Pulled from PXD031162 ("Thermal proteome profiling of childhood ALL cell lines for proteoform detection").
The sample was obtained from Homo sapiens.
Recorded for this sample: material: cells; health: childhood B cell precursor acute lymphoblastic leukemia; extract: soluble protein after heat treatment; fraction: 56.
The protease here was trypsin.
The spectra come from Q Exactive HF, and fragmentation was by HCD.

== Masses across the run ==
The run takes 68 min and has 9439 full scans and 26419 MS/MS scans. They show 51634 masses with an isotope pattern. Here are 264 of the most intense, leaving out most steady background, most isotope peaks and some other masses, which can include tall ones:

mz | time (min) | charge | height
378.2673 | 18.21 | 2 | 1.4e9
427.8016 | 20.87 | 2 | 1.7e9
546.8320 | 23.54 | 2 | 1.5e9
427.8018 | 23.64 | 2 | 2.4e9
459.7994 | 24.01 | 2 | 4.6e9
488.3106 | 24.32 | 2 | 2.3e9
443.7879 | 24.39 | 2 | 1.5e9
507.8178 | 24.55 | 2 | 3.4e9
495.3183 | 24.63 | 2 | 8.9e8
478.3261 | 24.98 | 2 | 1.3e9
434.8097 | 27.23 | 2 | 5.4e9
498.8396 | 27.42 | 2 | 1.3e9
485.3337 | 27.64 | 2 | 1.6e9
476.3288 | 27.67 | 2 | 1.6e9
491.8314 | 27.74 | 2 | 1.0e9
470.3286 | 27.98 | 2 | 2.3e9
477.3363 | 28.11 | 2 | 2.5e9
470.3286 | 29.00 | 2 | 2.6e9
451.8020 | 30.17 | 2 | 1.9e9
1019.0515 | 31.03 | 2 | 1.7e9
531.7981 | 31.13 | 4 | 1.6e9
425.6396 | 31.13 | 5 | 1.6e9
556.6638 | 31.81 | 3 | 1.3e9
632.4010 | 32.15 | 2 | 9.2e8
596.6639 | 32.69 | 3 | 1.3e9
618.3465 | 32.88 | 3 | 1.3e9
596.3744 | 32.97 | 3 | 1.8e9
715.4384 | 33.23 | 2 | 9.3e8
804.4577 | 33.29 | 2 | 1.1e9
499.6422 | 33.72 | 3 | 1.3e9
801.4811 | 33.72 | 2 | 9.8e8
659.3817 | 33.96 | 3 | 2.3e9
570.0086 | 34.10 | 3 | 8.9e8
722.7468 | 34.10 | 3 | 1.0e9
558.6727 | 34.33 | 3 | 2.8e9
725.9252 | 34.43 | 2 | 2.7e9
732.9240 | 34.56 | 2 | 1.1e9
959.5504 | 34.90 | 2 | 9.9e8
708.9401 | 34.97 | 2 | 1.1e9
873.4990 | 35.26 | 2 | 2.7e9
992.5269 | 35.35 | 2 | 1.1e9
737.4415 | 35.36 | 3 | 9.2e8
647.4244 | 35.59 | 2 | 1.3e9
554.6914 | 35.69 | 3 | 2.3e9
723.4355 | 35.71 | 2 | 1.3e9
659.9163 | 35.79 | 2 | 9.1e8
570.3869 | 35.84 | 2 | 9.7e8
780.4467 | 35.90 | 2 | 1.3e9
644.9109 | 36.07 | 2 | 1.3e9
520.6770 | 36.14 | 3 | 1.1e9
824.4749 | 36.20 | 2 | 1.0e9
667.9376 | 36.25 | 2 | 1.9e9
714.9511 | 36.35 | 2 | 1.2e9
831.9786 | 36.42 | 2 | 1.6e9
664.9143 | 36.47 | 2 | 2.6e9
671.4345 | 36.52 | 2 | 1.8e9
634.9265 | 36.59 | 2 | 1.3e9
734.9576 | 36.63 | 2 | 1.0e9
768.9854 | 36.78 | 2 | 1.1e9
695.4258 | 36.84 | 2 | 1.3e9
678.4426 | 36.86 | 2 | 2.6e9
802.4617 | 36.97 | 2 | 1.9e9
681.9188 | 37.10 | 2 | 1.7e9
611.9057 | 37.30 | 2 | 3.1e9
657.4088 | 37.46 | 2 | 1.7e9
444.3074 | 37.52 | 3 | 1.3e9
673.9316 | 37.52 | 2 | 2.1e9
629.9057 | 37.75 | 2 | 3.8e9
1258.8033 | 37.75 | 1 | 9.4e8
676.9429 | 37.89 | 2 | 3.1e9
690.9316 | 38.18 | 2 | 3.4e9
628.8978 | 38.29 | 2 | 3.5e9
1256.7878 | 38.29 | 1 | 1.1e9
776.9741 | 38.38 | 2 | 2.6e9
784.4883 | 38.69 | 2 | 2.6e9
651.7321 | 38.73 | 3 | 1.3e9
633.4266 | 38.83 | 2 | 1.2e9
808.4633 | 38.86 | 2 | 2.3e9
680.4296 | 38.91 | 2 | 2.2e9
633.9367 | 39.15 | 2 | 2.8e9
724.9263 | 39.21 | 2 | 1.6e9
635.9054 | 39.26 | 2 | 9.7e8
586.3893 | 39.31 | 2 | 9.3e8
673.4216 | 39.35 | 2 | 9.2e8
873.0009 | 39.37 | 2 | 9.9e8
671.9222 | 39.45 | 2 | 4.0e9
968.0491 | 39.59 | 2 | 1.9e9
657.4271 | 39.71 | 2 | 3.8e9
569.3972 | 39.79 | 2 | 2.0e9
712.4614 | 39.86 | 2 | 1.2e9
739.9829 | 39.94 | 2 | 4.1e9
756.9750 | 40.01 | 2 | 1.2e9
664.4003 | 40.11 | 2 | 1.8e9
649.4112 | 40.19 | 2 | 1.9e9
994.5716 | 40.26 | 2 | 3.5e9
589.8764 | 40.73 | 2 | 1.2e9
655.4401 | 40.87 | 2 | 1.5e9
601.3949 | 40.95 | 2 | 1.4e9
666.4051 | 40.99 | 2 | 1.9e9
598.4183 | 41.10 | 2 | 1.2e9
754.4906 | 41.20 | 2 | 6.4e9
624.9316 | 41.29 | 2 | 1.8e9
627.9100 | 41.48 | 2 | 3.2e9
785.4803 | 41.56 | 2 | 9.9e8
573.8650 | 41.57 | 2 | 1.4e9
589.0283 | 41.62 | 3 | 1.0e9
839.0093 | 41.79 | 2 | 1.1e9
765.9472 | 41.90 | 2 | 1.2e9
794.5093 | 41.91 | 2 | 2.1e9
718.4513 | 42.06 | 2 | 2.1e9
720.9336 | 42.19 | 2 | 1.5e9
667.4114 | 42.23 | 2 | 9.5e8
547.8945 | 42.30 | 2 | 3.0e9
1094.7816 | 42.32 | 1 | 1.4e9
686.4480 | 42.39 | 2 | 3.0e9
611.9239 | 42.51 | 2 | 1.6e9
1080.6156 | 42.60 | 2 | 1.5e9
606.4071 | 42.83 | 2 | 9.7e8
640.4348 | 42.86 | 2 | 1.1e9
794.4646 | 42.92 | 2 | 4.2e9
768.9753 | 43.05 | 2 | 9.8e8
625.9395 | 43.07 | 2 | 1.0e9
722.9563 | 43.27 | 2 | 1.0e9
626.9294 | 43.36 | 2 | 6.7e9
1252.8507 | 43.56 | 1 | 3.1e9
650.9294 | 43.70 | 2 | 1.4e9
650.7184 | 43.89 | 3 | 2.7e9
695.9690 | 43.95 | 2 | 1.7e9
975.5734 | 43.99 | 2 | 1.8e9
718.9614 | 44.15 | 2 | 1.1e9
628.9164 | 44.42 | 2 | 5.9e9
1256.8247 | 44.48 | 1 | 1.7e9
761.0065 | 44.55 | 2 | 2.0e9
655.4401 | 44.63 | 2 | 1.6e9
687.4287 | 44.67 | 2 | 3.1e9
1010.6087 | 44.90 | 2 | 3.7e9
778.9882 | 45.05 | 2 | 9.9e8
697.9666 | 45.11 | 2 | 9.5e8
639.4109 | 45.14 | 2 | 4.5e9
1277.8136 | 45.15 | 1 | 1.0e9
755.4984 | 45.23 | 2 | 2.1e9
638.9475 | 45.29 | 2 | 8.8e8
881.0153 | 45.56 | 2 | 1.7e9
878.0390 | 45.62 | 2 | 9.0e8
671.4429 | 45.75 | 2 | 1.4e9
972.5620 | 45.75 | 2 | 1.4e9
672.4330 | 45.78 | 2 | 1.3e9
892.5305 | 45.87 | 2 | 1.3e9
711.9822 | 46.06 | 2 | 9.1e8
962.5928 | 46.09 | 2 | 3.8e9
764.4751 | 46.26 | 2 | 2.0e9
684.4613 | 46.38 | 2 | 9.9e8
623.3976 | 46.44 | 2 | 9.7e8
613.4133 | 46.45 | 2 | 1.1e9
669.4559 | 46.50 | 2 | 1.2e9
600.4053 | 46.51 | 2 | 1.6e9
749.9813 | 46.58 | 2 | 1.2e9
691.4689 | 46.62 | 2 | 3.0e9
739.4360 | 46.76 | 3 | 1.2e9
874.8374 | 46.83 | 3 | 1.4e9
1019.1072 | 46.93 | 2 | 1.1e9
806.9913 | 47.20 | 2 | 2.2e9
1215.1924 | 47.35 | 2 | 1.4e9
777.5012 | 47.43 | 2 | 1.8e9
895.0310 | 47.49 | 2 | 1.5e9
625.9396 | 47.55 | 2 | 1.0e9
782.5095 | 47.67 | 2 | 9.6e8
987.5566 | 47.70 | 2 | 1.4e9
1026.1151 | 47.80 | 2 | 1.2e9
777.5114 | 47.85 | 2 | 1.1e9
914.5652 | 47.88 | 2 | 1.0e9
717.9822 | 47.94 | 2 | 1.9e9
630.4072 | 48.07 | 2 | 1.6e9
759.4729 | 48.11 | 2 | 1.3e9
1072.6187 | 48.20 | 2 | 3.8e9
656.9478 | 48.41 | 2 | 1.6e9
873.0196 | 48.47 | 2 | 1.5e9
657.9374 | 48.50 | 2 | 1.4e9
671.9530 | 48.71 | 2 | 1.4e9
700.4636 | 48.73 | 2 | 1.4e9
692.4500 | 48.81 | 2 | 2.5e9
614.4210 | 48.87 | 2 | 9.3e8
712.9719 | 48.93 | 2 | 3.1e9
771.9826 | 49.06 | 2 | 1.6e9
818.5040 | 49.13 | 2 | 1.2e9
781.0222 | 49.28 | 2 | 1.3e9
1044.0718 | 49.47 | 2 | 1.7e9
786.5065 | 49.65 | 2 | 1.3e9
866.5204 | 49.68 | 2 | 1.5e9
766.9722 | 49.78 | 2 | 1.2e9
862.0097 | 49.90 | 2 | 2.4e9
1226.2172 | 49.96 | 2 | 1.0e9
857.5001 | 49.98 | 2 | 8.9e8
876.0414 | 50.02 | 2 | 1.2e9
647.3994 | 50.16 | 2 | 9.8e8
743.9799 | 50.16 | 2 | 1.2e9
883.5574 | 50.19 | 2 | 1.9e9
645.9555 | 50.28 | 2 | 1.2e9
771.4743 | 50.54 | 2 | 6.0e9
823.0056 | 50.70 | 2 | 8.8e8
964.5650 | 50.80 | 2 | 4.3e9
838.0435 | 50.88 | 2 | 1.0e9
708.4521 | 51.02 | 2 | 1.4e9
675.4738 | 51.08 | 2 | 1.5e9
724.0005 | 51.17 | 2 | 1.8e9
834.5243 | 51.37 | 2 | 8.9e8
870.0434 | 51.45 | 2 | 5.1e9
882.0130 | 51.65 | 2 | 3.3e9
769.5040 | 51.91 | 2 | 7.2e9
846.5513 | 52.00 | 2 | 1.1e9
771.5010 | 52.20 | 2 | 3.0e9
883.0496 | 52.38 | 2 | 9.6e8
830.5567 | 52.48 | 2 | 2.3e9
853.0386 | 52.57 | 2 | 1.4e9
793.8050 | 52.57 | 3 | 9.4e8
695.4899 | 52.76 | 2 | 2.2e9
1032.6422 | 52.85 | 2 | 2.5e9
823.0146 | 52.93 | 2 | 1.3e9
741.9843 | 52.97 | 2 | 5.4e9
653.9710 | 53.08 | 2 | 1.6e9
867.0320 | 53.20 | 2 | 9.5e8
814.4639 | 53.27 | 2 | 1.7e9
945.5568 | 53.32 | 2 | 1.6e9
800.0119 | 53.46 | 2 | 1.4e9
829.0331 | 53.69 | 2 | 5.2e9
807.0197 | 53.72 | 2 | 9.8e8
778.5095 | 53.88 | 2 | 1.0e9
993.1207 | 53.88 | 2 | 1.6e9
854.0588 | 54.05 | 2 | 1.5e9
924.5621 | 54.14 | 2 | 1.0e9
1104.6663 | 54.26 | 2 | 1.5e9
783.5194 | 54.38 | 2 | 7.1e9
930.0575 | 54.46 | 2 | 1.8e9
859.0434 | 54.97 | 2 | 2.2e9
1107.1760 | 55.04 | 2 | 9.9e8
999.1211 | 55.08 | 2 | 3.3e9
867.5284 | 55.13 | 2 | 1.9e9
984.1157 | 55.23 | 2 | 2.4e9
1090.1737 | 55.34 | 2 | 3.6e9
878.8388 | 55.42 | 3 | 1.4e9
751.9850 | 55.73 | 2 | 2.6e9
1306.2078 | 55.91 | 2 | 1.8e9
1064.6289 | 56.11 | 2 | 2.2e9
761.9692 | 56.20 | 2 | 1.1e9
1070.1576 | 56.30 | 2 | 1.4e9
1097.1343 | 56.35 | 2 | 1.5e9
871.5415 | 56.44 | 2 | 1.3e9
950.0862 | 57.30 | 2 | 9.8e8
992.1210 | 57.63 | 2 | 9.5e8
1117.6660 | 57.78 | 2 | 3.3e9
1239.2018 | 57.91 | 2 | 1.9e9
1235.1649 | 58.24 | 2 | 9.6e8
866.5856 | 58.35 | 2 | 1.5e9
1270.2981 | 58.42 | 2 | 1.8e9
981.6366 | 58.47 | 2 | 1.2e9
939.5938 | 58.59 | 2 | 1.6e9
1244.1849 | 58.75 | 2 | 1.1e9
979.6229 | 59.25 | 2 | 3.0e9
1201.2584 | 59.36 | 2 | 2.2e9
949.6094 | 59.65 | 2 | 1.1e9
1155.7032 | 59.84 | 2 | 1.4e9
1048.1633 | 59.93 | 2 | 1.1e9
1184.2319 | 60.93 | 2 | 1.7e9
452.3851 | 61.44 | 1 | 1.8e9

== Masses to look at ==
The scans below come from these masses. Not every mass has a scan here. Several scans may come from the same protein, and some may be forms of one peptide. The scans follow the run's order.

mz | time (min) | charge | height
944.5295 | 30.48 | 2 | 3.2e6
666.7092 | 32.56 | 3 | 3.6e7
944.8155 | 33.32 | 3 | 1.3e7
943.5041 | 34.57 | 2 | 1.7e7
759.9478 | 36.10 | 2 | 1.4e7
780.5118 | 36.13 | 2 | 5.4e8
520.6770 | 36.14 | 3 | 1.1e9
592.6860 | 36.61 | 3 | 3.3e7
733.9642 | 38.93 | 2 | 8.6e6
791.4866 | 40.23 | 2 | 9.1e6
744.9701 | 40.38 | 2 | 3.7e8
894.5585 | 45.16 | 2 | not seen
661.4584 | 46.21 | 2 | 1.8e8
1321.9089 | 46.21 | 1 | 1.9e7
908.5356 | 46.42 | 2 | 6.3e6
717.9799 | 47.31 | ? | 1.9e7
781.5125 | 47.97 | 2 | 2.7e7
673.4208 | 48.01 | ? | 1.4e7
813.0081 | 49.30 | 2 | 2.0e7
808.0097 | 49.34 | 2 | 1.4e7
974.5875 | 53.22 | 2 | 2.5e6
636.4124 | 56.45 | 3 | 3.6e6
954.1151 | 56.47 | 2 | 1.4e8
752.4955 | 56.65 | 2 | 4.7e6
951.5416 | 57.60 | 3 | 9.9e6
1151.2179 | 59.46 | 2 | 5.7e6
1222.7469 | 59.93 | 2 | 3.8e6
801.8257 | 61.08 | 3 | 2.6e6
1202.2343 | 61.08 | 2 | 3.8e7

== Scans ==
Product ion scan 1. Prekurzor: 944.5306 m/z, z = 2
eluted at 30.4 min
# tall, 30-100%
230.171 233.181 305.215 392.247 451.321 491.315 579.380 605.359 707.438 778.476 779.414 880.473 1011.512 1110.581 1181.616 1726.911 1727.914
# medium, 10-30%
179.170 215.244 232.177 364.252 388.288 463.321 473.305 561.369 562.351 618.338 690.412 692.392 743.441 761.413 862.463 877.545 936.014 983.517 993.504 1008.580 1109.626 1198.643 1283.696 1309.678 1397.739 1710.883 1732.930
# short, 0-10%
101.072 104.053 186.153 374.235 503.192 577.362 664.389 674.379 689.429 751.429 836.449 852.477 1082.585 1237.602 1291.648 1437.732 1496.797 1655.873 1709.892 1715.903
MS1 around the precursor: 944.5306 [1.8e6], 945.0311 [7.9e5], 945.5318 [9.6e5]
Identified fragments:
y4	778.476
y1	451.321
b1	392.247
b8	1110.581
b7	1011.512
b6	880.473
intact tag	305.215
y2	579.380
b2	491.315
y3	707.438
b9	1181.616
b3	605.359
y3-17	690.412
b7-18	993.504
b4	692.392
y5	877.545
b6-18	862.463
b10	1309.678
y2-17	562.351
a7	983.517
b5-18	761.413
y7	1109.626
y6	1008.580
p-17(2+)	936.014
y10	1397.739
a2	463.321
y9	1283.696
b2-18	473.305
y2-18	561.369
a1	364.252
b11	1437.732
a3	577.362
a8	1082.585
y3-18	689.429
y11	1496.797
b4-18	674.379
imm(M)	104.053
a6	852.477
imm(Q)	101.072
What it could be:
- (+304.21)-SVNSSTMVAQQK(+304.21), probability 0.99
From: Septin-7 (SEPTIN7, Q16181)

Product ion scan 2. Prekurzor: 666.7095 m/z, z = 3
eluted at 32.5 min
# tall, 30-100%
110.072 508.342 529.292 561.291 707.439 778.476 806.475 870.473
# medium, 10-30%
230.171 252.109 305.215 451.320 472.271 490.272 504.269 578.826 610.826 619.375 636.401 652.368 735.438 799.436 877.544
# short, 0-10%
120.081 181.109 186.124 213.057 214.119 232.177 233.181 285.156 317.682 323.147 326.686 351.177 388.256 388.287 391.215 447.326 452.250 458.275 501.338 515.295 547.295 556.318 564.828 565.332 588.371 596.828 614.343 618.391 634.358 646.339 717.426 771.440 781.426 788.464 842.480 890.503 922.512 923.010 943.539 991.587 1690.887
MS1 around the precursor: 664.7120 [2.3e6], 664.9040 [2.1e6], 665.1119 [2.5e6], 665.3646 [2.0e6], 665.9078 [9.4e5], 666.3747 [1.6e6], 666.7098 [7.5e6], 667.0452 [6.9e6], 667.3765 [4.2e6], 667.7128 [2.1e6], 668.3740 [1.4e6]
Identified fragments:
imm(H)	110.072
y2	508.342
b7(2+)	561.291
y5	778.476
b5	870.473
y4	707.439
b5-64	806.475
y3	636.401
b6(2+)	504.269
b4	799.436
y1	451.320
internal HN	252.109
y6	877.544
y3-17	619.375
b4-64	735.438
b8(2+)	610.826
intact tag	305.215
b3	652.368
imm(F)	120.081
b2	565.332
y7	991.587
b1	452.250
b3-64	588.371
y8(2+)	564.828
internal NV-28	186.124
internal NV	214.119
y8-17(2+)	556.318
b4-18	781.426
a5	842.480
b9(2+)	646.339
b3-18	634.358
internal AHN	323.147
y3-18	618.391
a4	771.440
internal HNV	351.177
b2-64	501.338
internal NVA	285.156
b6-64	943.539
What it could be:
- (+304.21)-M(+15.99)ISFAHNVAAQGK(+304.21), probability 0.99
From: Rab GDP dissociation inhibitor beta (GDI2, P50395)

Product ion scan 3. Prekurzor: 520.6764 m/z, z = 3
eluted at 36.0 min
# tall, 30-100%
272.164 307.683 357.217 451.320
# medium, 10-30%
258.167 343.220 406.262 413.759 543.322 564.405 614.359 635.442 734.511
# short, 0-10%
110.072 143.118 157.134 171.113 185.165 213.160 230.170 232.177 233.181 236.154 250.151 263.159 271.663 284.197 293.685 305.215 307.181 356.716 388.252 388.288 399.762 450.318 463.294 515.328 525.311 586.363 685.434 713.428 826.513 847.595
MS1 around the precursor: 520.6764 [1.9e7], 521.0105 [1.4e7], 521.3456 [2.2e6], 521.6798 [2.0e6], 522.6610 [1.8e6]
Identified fragments:
b3(2+)	307.683
b2(2+)	272.164
b4(2+)	357.217
y1	451.320
y3	635.442
y2	564.405
b5(2+)	413.759
b2	543.322
b3	614.359
b1	406.262
y4	734.511
imm(H)	110.072
b4	713.428
internal VL-28	185.165
internal VL	213.160
y5	847.595
intact tag	305.215
internal AV	171.113
b2-18(2+)	263.159
internal AV-28	143.118
b5	826.513
internal AVL	284.197
a3	586.363
a2	515.328
b6(2+)	463.294
a4	685.434
b2-18	525.311
What it could be:
- (+304.21)-THAVLVALK(+304.21), probability 0.99
From: Proteasome subunit alpha type-1 (PSMA1, P25786)

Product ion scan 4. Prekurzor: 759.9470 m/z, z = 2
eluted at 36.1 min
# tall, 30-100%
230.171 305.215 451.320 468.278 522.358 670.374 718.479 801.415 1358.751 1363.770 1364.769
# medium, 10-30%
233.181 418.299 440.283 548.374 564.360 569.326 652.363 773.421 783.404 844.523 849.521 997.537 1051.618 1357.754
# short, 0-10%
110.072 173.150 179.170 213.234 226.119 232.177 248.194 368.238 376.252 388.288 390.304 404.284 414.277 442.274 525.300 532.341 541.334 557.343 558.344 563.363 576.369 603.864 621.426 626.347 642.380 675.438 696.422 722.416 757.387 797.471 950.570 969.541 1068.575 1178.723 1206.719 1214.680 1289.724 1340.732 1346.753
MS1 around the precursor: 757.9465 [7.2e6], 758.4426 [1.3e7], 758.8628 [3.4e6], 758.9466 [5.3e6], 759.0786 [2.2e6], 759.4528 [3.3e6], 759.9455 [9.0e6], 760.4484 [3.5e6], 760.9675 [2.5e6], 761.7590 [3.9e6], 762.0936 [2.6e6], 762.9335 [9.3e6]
Identified fragments:
y4	718.479
y1	451.320
b4	801.415
b3	670.374
b1	468.278
y2	522.358
intact tag	305.215
b2	569.326
a1	440.283
b3-18	652.363
a4	773.421
y5	849.521
b6	997.537
b4-18	783.404
y7	1051.618
b7	1068.575
y6	950.570
a3	642.380
y3	621.426
a6	969.541
a2	541.334
What it could be:
- (+304.21)-YTTMPVAK(+304.21), probability 0.99
From: Eukaryotic translation initiation factor 3 subunit L (EIF3L, Q9Y262)

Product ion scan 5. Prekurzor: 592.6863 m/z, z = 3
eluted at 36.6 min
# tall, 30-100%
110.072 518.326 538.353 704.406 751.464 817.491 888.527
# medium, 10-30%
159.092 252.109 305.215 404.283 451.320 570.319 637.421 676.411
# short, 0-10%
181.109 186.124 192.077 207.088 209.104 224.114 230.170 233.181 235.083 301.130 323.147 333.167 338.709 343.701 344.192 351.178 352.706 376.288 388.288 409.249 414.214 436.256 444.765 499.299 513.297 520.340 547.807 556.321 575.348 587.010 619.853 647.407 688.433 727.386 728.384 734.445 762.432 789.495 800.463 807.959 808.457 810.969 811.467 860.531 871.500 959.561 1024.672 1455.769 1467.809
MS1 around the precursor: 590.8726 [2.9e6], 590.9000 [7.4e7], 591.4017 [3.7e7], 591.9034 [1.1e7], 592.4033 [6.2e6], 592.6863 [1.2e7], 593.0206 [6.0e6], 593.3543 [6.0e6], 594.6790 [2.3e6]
Identified fragments:
imm(H)	110.072
b5	888.527
b3	704.406
y2	538.353
b2	518.326
b4	817.491
y4	751.464
y3	637.421
imm(W)	159.092
y1	451.320
a3	676.411
b1	404.283
internal HN	252.109
b7(2+)	570.319
intact tag	305.215
y5(2+)	444.765
internal AH	209.104
b6(2+)	513.297
a4	789.495
internal AH-28	181.109
internal AHN	323.147
y6	959.561
a1	376.288
b5-17	871.500
y4-17	734.445
internal HNV	351.178
a5	860.531
y5-17(2+)	436.256
internal NW	301.130
b4-17	800.463
b8(2+)	619.853
internal HN-28	224.114
p-17(3+)	587.010
internal NWL	414.214
y2-18	520.340
What it could be:
- (+304.21)-VNWLAHNVSK(+304.21), probability 0.99
From: Phosphatidylinositol 4,5-bisphosphate 3-kinase catalytic subunit delta isoform (PIK3CD, O00329)

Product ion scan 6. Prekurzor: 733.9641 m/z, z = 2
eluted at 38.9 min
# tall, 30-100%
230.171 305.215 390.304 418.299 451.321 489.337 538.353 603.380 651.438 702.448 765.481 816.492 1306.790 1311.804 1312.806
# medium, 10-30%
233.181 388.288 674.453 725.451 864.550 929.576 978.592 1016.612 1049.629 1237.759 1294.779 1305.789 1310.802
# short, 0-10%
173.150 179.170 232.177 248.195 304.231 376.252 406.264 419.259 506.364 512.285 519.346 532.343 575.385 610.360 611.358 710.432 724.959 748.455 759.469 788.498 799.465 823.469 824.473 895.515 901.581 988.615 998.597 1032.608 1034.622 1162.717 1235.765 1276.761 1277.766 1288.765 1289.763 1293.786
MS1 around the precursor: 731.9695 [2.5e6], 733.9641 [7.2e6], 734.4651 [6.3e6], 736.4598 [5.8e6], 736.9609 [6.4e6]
Identified fragments:
b1	418.299
b3	603.380
intact tag	305.215
y2	538.353
y1	451.321
b5	816.492
y4	765.481
b2	489.337
b4	702.448
a1	390.304
y3	651.438
y7	1049.629
b6	929.576
y6	978.592
y5	864.550
a4	674.453
b7	1016.612
p-17(2+)	725.451
a3	575.385
a6	901.581
y4-17	748.455
a5	788.498
y7-17	1032.608
b5-17	799.465
b7-18	998.597
p-18(2+)	724.959
a7	988.615
What it could be:
- (+304.21)-LANVNLSK(+304.21), probability 0.99
From: Quinone oxidoreductase (CRYZ, Q08257)

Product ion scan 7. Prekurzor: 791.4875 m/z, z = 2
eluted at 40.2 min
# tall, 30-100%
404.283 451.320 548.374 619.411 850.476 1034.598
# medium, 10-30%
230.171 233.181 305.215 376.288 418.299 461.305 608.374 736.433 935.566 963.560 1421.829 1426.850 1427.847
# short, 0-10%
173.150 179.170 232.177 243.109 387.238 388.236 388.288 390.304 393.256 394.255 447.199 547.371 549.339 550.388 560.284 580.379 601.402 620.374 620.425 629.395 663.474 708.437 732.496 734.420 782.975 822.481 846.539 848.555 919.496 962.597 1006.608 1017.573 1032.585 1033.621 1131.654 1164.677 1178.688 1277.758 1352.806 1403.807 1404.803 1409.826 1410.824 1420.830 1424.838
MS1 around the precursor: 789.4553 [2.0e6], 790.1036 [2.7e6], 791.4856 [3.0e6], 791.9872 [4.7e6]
Identified fragments:
y1	451.320
intact tag	305.215
b1	418.299
y2	550.388
b6	919.496
p-17(2+)	782.975
b7	1032.585
b8	1131.654
b2	549.339
a1	390.304
y5	848.555
y3	663.474
b4	734.420
y8	1164.677
y6	962.597
b3	620.374
What it could be:
- (+304.21)-LMANGQLVK(+304.21), probability 0.95
From: Rab GDP dissociation inhibitor beta (GDI2, P50395) (or a close relative)
Probably co-isolated: (+304.21)-VGFQNIAPK(+304.21) [z=2] - b2 461.305, y2 548.374, b3 608.374, y3 619.411, y4 732.496, b4 736.433, y5 846.539, b5 850.476, b6 963.560, b7 1034.598, y8 1178.688

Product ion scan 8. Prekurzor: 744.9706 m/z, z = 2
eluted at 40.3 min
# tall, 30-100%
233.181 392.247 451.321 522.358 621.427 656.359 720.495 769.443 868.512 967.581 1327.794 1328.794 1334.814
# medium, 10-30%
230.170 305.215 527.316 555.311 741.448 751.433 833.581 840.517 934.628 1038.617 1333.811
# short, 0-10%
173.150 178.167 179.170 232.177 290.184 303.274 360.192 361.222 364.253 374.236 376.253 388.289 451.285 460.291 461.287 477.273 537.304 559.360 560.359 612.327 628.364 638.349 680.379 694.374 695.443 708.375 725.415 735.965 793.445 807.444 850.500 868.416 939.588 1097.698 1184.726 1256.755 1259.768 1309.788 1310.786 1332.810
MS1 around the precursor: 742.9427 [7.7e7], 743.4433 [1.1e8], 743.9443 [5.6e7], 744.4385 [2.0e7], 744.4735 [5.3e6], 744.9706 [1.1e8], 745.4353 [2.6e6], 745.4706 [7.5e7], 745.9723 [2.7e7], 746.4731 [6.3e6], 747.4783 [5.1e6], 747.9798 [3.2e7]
Identified fragments:
b5	868.512
b4	769.443
y2	522.358
y3	621.427
y1	451.321
b3	656.359
b6	967.581
b1	392.247
y4	720.495
b2	555.311
intact tag	305.215
b7	1038.617
b4-18	751.433
a4	741.448
y5	833.581
y6	934.628
a5	840.517
a2	527.316
b3-18	638.349
y7	1097.698
a3	628.364
a1	364.253
b2-18	537.304
a6	939.588
internal YTLV	477.273
p-18(2+)	735.965
b5-18	850.500
What it could be:
- (+304.21)-SYTLVVAK(+304.21), probability 0.99
From: Band 4.1-like protein 2 (EPB41L2, O43491)

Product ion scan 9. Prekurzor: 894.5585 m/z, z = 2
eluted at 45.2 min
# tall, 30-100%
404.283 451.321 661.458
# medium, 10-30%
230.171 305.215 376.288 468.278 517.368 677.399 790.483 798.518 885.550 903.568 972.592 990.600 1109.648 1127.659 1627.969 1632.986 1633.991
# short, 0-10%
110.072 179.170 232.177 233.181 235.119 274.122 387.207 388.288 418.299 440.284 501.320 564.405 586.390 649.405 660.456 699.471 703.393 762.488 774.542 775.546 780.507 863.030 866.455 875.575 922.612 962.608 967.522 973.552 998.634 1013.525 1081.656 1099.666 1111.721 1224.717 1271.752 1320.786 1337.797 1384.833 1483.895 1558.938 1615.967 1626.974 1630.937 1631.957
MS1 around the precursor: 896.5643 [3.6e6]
Identified fragments:
y3	661.458
y1	451.321
b1	404.283
b5	903.568
b6	990.600
b3	677.399
b4	790.483
b2	517.368
intact tag	305.215
y5	885.550
a1	376.288
b7	1127.659
b7-18	1109.648
y4	798.518
b6-18	972.592
y2	564.405
a7	1099.666
y9	1384.833
y6	998.634
y4-18	780.507
internal HP	235.119
a4	762.488
imm(H)	110.072
y8	1271.752
a3	649.405
b9	1337.797
a6	962.608
y7	1111.721
a5	875.575
internal IC(+57.02)I	387.207
internal IC(+57.02)	274.122
b8	1224.717
What it could be:
- (+304.21)-VIC(+57.02)ILSHPIK(+304.21), probability 0.99
From: Rab GDP dissociation inhibitor beta (GDI2, P50395)

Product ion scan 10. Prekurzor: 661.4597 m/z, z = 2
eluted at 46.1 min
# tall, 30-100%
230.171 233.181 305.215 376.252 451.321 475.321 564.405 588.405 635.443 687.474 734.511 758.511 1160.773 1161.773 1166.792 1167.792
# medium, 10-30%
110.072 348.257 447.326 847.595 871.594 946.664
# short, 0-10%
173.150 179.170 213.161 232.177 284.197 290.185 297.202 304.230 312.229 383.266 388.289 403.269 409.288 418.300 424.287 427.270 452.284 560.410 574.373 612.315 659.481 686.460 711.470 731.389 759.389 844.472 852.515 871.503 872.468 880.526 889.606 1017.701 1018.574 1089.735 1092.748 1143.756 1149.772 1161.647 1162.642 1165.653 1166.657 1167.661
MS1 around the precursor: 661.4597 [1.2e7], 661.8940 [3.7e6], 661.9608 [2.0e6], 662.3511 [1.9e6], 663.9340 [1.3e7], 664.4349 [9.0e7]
Relative to scan 3, the neutral mass is about 238.10 Da lighter. Recurring here: scan 3's y1, y2, y3, y4 and y5. Shifted by that mass: scan 3's b3 to 376.252 (b1 here), b4 to 475.321 (b2 here), b5 to 588.405 (b3 here).
Identified fragments:
b3	588.405
b2	475.321
b1	376.252
y1	451.321
b4	687.474
y3	635.443
b5	758.511
y2	564.405
y4	734.511
intact tag	305.215
y5	847.595
a1	348.257
b6	871.594
y6	946.664
a2	447.326
a3	560.410
a4	659.481
internal LVA	284.197
internal VL	213.161
internal VLVA	383.266
internal VLV	312.229
What it could be:
- (+304.21)-AVLVALK(+304.21), probability 0.98
From: Proteasome subunit alpha type-1 (PSMA1, P25786) (or a close relative)

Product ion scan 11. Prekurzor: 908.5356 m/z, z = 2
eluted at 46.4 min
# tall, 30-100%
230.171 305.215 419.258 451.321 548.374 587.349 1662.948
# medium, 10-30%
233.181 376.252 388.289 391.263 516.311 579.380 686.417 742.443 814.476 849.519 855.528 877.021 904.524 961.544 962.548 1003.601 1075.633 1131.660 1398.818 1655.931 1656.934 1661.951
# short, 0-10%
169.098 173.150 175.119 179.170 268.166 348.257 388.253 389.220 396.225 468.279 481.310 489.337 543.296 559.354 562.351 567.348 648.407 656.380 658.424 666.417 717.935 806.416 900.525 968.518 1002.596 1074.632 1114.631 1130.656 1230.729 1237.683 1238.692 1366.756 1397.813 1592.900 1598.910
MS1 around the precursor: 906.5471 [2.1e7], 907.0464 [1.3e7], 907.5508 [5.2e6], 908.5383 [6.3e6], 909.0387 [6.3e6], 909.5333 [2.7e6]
Identified fragments:
b1	419.258
y1	451.321
intact tag	305.215
b3	587.349
b4	686.417
y3	742.443
y2	579.380
a1	391.263
b5	814.476
y4	855.528
b6	961.544
b2	516.311
a3	559.354
y5	1002.596
a4	658.424
b7	1074.632
internal PAVQ	396.225
internal PAV	268.166
y6	1130.656
internal PA	169.098
y2-17	562.351
internal PAVQF	543.296
internal PAVQFL	656.380
b8	1237.683
y9	1397.813
internal QFL	389.220
What it could be:
- (+304.21)-NPAVQFLYQK(+304.21), probability 0.99
From: E3 ubiquitin-protein ligase listerin (LTN1, O94822)

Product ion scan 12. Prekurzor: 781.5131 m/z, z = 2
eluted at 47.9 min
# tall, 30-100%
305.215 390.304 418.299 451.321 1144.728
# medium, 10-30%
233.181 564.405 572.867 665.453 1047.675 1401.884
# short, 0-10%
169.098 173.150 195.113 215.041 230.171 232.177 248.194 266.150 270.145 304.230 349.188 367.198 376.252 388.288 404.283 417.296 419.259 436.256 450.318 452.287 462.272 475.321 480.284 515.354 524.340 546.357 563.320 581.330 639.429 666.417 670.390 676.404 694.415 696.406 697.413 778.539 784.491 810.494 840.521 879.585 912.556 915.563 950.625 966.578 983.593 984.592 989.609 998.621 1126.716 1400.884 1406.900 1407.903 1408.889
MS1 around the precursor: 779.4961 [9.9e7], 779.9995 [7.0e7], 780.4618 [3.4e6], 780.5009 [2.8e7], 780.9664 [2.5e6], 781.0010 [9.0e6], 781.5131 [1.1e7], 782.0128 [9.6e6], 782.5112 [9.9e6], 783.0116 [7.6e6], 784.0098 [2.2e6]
Identified fragments:
b1	418.299
y8	1144.728
a1	390.304
intact tag	305.215
y1	451.321
y8(2+)	572.867
y3	665.453
y2	564.405
y7	1047.675
y5	879.585
y4	778.539
internal PPAT	367.198
internal PPATLT	581.330
y8-18	1126.716
internal PPATL	480.284
internal PPA	266.150
y6	950.625
b2	515.354
y7(2+)	524.340
b5	784.491
internal PAT	270.145
internal PP	195.113
b7	998.621
internal PA	169.098
What it could be:
- (+304.21)-LPPATLTLK(+304.21), probability 0.99
From: LYR motif-containing protein 2 (LYRM2, Q9NU23)

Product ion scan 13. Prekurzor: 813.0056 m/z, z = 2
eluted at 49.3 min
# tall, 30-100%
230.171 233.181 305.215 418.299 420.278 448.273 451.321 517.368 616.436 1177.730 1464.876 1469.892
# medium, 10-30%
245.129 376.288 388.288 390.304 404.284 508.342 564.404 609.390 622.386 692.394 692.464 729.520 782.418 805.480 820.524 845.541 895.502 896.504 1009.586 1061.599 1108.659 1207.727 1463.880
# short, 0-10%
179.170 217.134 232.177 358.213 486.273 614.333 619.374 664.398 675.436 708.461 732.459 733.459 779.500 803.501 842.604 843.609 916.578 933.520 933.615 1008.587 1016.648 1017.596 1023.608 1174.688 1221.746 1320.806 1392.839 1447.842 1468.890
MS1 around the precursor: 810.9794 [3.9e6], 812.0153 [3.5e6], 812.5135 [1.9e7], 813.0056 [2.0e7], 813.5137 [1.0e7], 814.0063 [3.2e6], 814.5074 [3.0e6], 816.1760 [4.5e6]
Identified fragments:
b1	448.273
intact tag	305.215
y1	451.321
a1	420.278
y7	1177.730
y2	564.404
b4	805.480
y3	692.464
b3	692.394
y4	820.524
b6	1061.599
y5-17	916.578
b7	1174.688
a3	664.398
y4-17	803.501
internal PFLQQ	614.333
y3-17	675.436
internal PFL	358.213
internal PFLQ	486.273
y5	933.615
What it could be:
- (+304.21)-E(+14.02)PFLQQLK(+304.21), probability 0.90
From: Eukaryotic translation initiation factor 3 subunit L (EIF3L, Q9Y262)

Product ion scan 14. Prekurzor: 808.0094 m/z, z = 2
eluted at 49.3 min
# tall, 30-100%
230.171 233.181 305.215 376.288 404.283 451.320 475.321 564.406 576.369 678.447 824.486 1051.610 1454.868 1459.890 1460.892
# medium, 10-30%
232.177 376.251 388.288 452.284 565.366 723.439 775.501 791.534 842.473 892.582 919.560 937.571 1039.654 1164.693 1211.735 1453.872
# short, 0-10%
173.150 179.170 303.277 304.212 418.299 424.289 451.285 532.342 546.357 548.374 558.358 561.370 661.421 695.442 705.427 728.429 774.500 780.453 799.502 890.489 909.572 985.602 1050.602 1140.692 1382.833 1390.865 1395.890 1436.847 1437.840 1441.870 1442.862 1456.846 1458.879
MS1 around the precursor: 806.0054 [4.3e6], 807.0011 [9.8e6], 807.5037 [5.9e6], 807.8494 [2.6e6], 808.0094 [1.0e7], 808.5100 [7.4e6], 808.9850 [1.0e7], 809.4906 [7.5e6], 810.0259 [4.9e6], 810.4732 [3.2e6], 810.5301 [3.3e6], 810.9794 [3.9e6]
Identified fragments:
y1	451.320
b1	404.283
intact tag	305.215
y3	678.447
a1	376.288
b5	824.486
b7	1051.610
y2	564.406
b2	475.321
b3	576.369
b4	723.439
b6	937.571
y5	892.582
b8	1164.693
y4	791.534
y8	1211.735
b6-18	919.560
y6	1039.654
y7	1140.692
b4-18	705.427
b3-18	558.358
y4-17	774.500
a4	695.442
a6	909.572
a3	548.374
p-17(2+)	799.502
y3-17	661.421
What it could be:
- (+304.21)-VATFTINIK(+304.21), probability 0.99
From: Trafficking protein particle complex subunit 9 (TRAPPC9, Q96Q05)

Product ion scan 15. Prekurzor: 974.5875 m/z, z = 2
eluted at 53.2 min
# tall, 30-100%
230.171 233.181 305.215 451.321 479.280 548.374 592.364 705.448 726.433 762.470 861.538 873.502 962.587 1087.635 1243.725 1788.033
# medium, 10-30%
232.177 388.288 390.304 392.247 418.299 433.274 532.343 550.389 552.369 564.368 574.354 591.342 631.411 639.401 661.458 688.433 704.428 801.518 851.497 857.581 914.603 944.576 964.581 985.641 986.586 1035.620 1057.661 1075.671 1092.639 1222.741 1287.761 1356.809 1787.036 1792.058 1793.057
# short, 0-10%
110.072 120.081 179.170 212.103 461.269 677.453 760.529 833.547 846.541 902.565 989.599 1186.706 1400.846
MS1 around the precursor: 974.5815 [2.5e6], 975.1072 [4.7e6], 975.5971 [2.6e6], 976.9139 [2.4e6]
Identified fragments:
y1	451.321
b3	592.364
b4	705.448
b5	762.470
intact tag	305.215
y4	726.433
b6	861.538
b2	479.280
y9	1243.725
y5	873.502
y7	1087.635
b7	962.587
b1	392.247
y3	639.401
a3	564.368
y2	552.369
y6	986.586
y10	1356.809
b9	1222.741
b7-18	944.576
b8-18	1057.661
b8	1075.671
b3-18	574.354
a6	833.547
y8	1186.706
a4	677.453
b2-18	461.269
imm(F)	120.081
What it could be:
- (+304.21)-SSIIGVTLFSSTK(+304.21), probability 0.99
From: Quinone oxidoreductase (CRYZ, Q08257)

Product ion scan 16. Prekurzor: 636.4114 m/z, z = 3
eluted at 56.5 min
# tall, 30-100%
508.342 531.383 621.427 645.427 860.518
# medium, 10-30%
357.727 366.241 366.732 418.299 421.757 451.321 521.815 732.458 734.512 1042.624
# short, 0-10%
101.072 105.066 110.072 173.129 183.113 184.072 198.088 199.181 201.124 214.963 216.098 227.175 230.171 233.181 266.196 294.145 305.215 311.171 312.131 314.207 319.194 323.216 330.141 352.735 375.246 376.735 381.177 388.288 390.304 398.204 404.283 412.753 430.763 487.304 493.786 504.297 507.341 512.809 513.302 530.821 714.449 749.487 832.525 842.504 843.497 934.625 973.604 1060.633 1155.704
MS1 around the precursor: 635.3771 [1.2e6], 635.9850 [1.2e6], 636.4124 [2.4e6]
Identified fragments:
y2	508.342
y3	621.427
b5	860.518
b3	645.427
b2	531.383
b1	418.299
y1	451.321
b7-18	1042.624
b4	732.458
y4	734.512
internal SQ	216.098
intact tag	305.215
internal IS	201.124
b7	1060.633
imm(Q)	101.072
internal LL-28	199.181
b6	973.604
b5-18	842.504
b8-18	1155.704
b4-18	714.449
b5-17	843.497
internal ISL	314.207
internal IS-18	183.113
a5	832.525
internal IS-28	173.129
internal NSQ	330.141
internal LL	227.175
y6	934.625
a1	390.304
internal SQ-18	198.088
internal NSQ-18	312.131
What it could be:
- (+304.21)-LINSQISLLIGK(+304.21), probability 0.99
From: Phosphatidylinositol 4,5-bisphosphate 3-kinase catalytic subunit delta isoform (PIK3CD, O00329)

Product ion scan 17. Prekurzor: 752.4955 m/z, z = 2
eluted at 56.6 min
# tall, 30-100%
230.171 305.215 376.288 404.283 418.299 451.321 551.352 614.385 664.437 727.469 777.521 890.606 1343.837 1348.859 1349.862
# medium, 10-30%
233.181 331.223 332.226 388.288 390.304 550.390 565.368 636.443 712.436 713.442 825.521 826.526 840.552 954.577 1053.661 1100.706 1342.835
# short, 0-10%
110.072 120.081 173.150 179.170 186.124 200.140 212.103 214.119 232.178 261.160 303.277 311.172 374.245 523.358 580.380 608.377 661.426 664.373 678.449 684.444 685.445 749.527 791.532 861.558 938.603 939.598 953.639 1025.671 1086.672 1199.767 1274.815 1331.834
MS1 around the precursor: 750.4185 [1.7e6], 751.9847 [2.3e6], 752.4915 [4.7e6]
Identified fragments:
b1	404.283
y1	451.321
b3	664.437
b4	777.521
b2	551.352
intact tag	305.215
y3	727.469
y2	614.385
a1	376.288
b5	890.606
y4	840.552
y6	1100.706
b6	1053.661
a3	636.443
internal FL	261.160
imm(F)	120.081
internal FLI	374.245
a4	749.527
y5	953.639
a2	523.358
a6	1025.671
What it could be:
- (+304.21)-VFLILYK(+304.21), probability 0.99
From: Eukaryotic translation initiation factor 3 subunit L (EIF3L, Q9Y262)

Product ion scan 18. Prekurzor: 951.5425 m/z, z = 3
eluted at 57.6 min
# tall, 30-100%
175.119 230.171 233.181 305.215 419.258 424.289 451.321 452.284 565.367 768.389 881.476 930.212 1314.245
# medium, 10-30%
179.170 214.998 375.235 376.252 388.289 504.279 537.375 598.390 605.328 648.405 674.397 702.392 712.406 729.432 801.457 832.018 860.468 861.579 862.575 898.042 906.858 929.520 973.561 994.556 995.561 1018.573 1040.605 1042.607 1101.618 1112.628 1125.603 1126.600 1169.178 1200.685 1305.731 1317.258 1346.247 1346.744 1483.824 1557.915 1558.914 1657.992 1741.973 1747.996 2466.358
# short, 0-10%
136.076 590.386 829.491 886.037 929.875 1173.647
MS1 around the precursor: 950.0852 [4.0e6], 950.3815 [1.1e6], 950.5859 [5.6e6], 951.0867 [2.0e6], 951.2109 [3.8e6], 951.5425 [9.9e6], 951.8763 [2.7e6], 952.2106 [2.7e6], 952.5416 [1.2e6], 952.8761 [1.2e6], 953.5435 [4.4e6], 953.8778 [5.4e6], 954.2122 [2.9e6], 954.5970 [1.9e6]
Identified fragments:
p-64(3+) 13C	930.212
b1	452.284
a1	424.289
intact tag	305.215
b2	565.367
y1	175.119
y6	768.389
y7	881.476
y9 13C	1126.600
y9	1125.603
y3	375.235
b11(2+)	929.520
y8 13C	995.561
y5	605.328
y8	994.556
b3-64	648.405
y10 13C	1558.914
y4	504.279
y10	1557.915
b13(2+)	1042.607
b7-64	1018.573
a2	537.375
y18(2+)	1200.685
b3	712.406
imm(Y)	136.076
p-64(3+)	929.875
What it could be:
- (+304.21)-FLM(+15.99)ANGQLVK(+304.21)MLLYTEVTR at M+1, probability 0.98
From: Rab GDP dissociation inhibitor beta (GDI2, P50395) (or a close relative)

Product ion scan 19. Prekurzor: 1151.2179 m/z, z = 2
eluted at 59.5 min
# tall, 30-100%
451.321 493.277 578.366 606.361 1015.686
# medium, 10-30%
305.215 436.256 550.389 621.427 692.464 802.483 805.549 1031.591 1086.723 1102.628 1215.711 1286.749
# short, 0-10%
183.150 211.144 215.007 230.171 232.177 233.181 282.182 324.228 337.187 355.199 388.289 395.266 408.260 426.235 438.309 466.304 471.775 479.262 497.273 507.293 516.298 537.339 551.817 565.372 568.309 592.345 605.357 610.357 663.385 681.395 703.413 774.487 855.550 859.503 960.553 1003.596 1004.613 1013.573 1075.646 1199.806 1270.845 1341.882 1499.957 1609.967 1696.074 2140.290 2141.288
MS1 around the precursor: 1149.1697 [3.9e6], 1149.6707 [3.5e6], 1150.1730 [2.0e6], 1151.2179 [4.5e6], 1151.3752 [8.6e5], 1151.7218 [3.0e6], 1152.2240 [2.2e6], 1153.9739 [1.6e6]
Identified fragments:
b3	606.361
y1	451.321
b2	493.277
y7	1015.686
a3	578.366
y3	621.427
b1	436.256
y2	550.389
b9	1102.628
y4	692.464
b5	802.483
b11	1286.749
y8	1086.723
b10	1215.711
y5	805.549
b8	1031.591
intact tag	305.215
y15	1696.074
b7	960.553
internal PIIAA	466.304
internal PVGTAA	497.273
a1	408.260
a5	774.487
internal LP	211.144
b6	859.503
internal IAPI	395.266
internal PII	324.228
y13	1499.957
y9	1199.806
y10	1270.845
b4	703.413
internal LP-28	183.150
b8-18	1013.573
y11	1341.882
internal IAP	282.182
internal PVGT	355.199
internal PIIAAV	565.372
internal PVGTA	426.235
b14	1609.967
a8	1003.596
What it could be:
- (+304.21)-MGLPVGTAAIAPIIAAVK(+304.21), probability 0.99
From: Zinc phosphodiesterase ELAC protein 2 (ELAC2, Q9BQ52)

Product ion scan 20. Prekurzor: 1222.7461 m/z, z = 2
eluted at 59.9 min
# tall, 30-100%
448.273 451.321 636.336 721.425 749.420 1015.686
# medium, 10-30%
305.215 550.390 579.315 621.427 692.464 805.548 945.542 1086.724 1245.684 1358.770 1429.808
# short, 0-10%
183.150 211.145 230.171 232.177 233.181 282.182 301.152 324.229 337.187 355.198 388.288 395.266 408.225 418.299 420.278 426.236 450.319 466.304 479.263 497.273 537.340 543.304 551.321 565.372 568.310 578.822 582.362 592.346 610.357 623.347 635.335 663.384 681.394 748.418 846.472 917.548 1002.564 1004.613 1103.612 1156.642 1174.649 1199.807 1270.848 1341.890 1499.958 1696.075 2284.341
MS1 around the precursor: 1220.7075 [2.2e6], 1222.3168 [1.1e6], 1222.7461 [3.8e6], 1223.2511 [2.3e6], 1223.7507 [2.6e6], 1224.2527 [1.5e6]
Against scan 19, this peptide measures about 143.06 Da heavier. Shared peaks include scan 19's y5, y7, y8, y9, y10, y11, y13 and y15. Moved by the same mass: that scan's b1 to 579.315 (b2 here), b2 to 636.336 (b3 here), b3 to 749.420 (b4 here), b4 to 846.472 (b5 here), b5 to 945.542 (b6 here).
Identified fragments:
b4	749.420
b3	636.336
y1	451.321
a4	721.425
y7	1015.686
b1	448.273
y3	621.427
y4	692.464
y2	550.390
b2	579.315
b6	945.542
y8	1086.724
b10	1245.684
b11	1358.770
b12	1429.808
y5	805.548
intact tag	305.215
internal PVGTAA	497.273
y15	1696.075
internal PIIAA	466.304
b9	1174.649
a1	420.278
b8	1103.612
internal IAPI	395.266
internal LP	211.145
y9	1199.807
internal LP-28	183.150
internal PII	324.229
b7	1002.564
y10	1270.848
a6	917.548
b5	846.472
y13	1499.958
a2	551.321
internal PVGT	355.198
y11	1341.890
b9-18	1156.642
internal GTAA	301.152
internal PIIAAV	565.372
internal IAP	282.182
internal PVGTA	426.236
What it could be:
- (+304.21)-E(+14.02)MGLPVGTAAIAPIIAAVK(+304.21), probability 0.90
From: Zinc phosphodiesterase ELAC protein 2 (ELAC2, Q9BQ52)

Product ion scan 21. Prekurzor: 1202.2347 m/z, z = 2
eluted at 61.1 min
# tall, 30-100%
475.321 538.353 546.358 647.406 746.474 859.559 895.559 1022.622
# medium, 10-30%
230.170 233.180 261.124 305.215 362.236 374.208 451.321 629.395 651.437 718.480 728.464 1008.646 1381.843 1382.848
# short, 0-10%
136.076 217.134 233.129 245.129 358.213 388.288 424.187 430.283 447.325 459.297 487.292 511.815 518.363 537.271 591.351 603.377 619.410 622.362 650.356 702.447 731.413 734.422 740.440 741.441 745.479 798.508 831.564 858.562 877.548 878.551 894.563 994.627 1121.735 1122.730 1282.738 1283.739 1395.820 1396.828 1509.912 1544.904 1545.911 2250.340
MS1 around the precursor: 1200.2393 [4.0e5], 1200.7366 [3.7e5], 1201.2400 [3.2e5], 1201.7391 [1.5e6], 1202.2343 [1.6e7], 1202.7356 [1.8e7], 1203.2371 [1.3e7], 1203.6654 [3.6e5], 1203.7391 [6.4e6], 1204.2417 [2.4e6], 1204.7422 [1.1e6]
Identified fragments:
y5	895.559
b6	859.559
b5	746.474
b4	647.406
y2	538.353
b7	1022.622
b3	546.358
b2	475.321
y1	451.321
b5-18	728.464
internal IYP	374.208
y3	651.437
b1	362.236
y6	1008.646
internal YP	261.124
y9	1381.843
a5	718.480
b4-18	629.395
intact tag	305.215
a7	994.627
internal PYLL	487.292
a2	447.325
internal PF	245.129
imm(Y)	136.076
internal YP-28	233.129
a6	831.564
y7 13C	1122.730
b10 13C	1396.828
b9 13C	1283.739
internal LPF	358.213
a4	619.410
y7	1121.735
b9	1282.738
a3	518.363
internal IYPY	537.271
y4	798.508
b10	1395.820
y10	1544.904
internal YPY	424.187
internal PF-28	217.134
internal PYLLPF	731.413
y5-18 13C	878.551
y5-18	877.548
What it could be:
- (+304.21)-GLATVIYPYLLPFISK(+304.21), probability 0.99
From: E3 ubiquitin-protein ligase listerin (LTN1, O94822)

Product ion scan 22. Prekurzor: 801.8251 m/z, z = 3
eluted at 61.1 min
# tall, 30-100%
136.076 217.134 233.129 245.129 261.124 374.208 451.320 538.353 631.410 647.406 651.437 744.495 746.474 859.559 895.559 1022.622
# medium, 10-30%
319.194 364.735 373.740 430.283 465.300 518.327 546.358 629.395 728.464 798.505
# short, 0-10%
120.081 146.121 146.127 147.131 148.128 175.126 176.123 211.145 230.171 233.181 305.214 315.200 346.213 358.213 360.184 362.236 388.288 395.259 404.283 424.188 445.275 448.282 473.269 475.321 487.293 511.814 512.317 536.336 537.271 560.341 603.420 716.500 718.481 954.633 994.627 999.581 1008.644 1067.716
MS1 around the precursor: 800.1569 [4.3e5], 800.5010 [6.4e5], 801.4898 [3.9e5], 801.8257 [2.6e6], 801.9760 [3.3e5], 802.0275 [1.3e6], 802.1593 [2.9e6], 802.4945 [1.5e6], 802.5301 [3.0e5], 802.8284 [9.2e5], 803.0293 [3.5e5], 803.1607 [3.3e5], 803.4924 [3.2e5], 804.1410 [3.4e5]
Same neutral mass as scan 21, in a different charge state and at about the same time. Shared peaks include that scan's b6, b7, y1, y2, y3, y4, y5 and y6.
Identified fragments:
b6	859.559
y5	895.559
b5	746.474
y2	538.353
imm(Y)	136.076
internal YP	261.124
b7	1022.622
internal YP-28	233.129
y1	451.320
internal IYP	374.208
b4	647.406
y3	651.437
internal PF	245.129
internal PF-28	217.134
b3	546.358
b5-18	728.464
b4-18	629.395
y4	798.505
internal YPY	424.188
intact tag	305.214
b2	475.321
internal LPF	358.213
y5(2+)	448.282
imm(F)	120.081
y6	1008.644
a5	718.481
internal LP	211.145
a7	994.627
b1	362.236
internal PYLL	487.293
internal IYPY	537.271
What it could be:
- (+304.21)-GLATVIYPYLLPFISK(+304.21), probability 0.99
From: E3 ubiquitin-protein ligase listerin (LTN1, O94822)

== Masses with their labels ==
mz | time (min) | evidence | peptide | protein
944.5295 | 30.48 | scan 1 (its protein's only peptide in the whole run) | (+304.21)-SVNSSTMVAQQK(+304.21) | SEPTIN7 (rests on one peptide)
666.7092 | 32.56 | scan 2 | (+304.21)-M(+15.99)ISFAHNVAAQGK(+304.21) | GDI2
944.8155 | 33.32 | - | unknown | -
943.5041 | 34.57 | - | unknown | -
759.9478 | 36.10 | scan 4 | (+304.21)-YTTMPVAK(+304.21) | EIF3L
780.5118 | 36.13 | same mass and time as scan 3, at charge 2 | (+304.21)-THAVLVALK(+304.21) | PSMA1
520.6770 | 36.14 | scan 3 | (+304.21)-THAVLVALK(+304.21) | PSMA1
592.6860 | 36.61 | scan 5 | (+304.21)-VNWLAHNVSK(+304.21) | PIK3CD
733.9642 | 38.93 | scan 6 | (+304.21)-LANVNLSK(+304.21) | CRYZ
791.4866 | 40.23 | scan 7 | (+304.21)-LMANGQLVK(+304.21) | GDI2 (or a close relative)
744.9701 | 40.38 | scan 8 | (+304.21)-SYTLVVAK(+304.21) | EPB41L2
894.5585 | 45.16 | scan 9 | (+304.21)-VIC(+57.02)ILSHPIK(+304.21) | GDI2
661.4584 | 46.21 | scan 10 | (+304.21)-AVLVALK(+304.21) | PSMA1 (or a close relative)
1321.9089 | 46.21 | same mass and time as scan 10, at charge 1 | (+304.21)-AVLVALK(+304.21) | PSMA1 (or a close relative)
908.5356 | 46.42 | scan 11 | (+304.21)-NPAVQFLYQK(+304.21) | LTN1
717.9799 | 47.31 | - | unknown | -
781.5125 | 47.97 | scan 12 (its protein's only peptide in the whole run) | (+304.21)-LPPATLTLK(+304.21) | LYRM2 (rests on one peptide)
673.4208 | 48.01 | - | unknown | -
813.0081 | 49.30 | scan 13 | (+304.21)-E(+14.02)PFLQQLK(+304.21) | EIF3L
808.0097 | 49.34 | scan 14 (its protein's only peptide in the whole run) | (+304.21)-VATFTINIK(+304.21) | TRAPPC9 (rests on one peptide)
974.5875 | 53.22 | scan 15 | (+304.21)-SSIIGVTLFSSTK(+304.21) | CRYZ
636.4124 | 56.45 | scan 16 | (+304.21)-LINSQISLLIGK(+304.21) | PIK3CD
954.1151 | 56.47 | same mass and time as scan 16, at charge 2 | (+304.21)-LINSQISLLIGK(+304.21) | PIK3CD
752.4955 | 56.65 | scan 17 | (+304.21)-VFLILYK(+304.21) | EIF3L
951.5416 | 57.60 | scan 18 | (+304.21)-FLM(+15.99)ANGQLVK(+304.21)MLLYTEVTR at M+1 | GDI2 (or a close relative)
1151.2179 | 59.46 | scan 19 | (+304.21)-MGLPVGTAAIAPIIAAVK(+304.21) | ELAC2
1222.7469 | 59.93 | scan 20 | (+304.21)-E(+14.02)MGLPVGTAAIAPIIAAVK(+304.21) | ELAC2
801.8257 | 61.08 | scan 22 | (+304.21)-GLATVIYPYLLPFISK(+304.21) | LTN1
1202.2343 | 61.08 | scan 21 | (+304.21)-GLATVIYPYLLPFISK(+304.21) | LTN1

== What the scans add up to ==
- Scans 2, 7, 9 and 18: 4 peptides of Rab GDP dissociation inhibitor beta (GDI2, P50395). These scans cover residues 80-98, 300-309 and 336-348 of its 445 residues. 2 of the peptides could also come from a close relative.
- Scans 3 and 10: 2 peptides of Proteasome subunit alpha type-1 (PSMA1, P25786). These scans cover residues 42-50 of its 263 residues. 1 of the peptides could also come from a close relative.
- Scans 4, 13 and 17: 3 peptides of Eukaryotic translation initiation factor 3 subunit L (EIF3L, Q9Y262). These scans cover residues 127-133, 438-445 and 467-474 of its 564 residues.
- Scans 5 and 16: 2 peptides of Phosphatidylinositol 4,5-bisphosphate 3-kinase catalytic subunit delta isoform (PIK3CD, O00329). These scans cover residues 112-123 and 1031-1040 of its 1044 residues.
- Scans 6 and 15: 2 peptides of Quinone oxidoreductase (CRYZ, Q08257). These scans cover residues 225-232 and 264-276 of its 329 residues.
- Scans 11, 21 and 22: 2 peptides of E3 ubiquitin-protein ligase listerin (LTN1, O94822). These scans cover residues 354-369 and 656-665 of its 1766 residues.
- Scans 19 and 20: 2 peptides of Zinc phosphodiesterase ELAC protein 2 (ELAC2, Q9BQ52). These scans cover residues 261-279 of its 826 residues.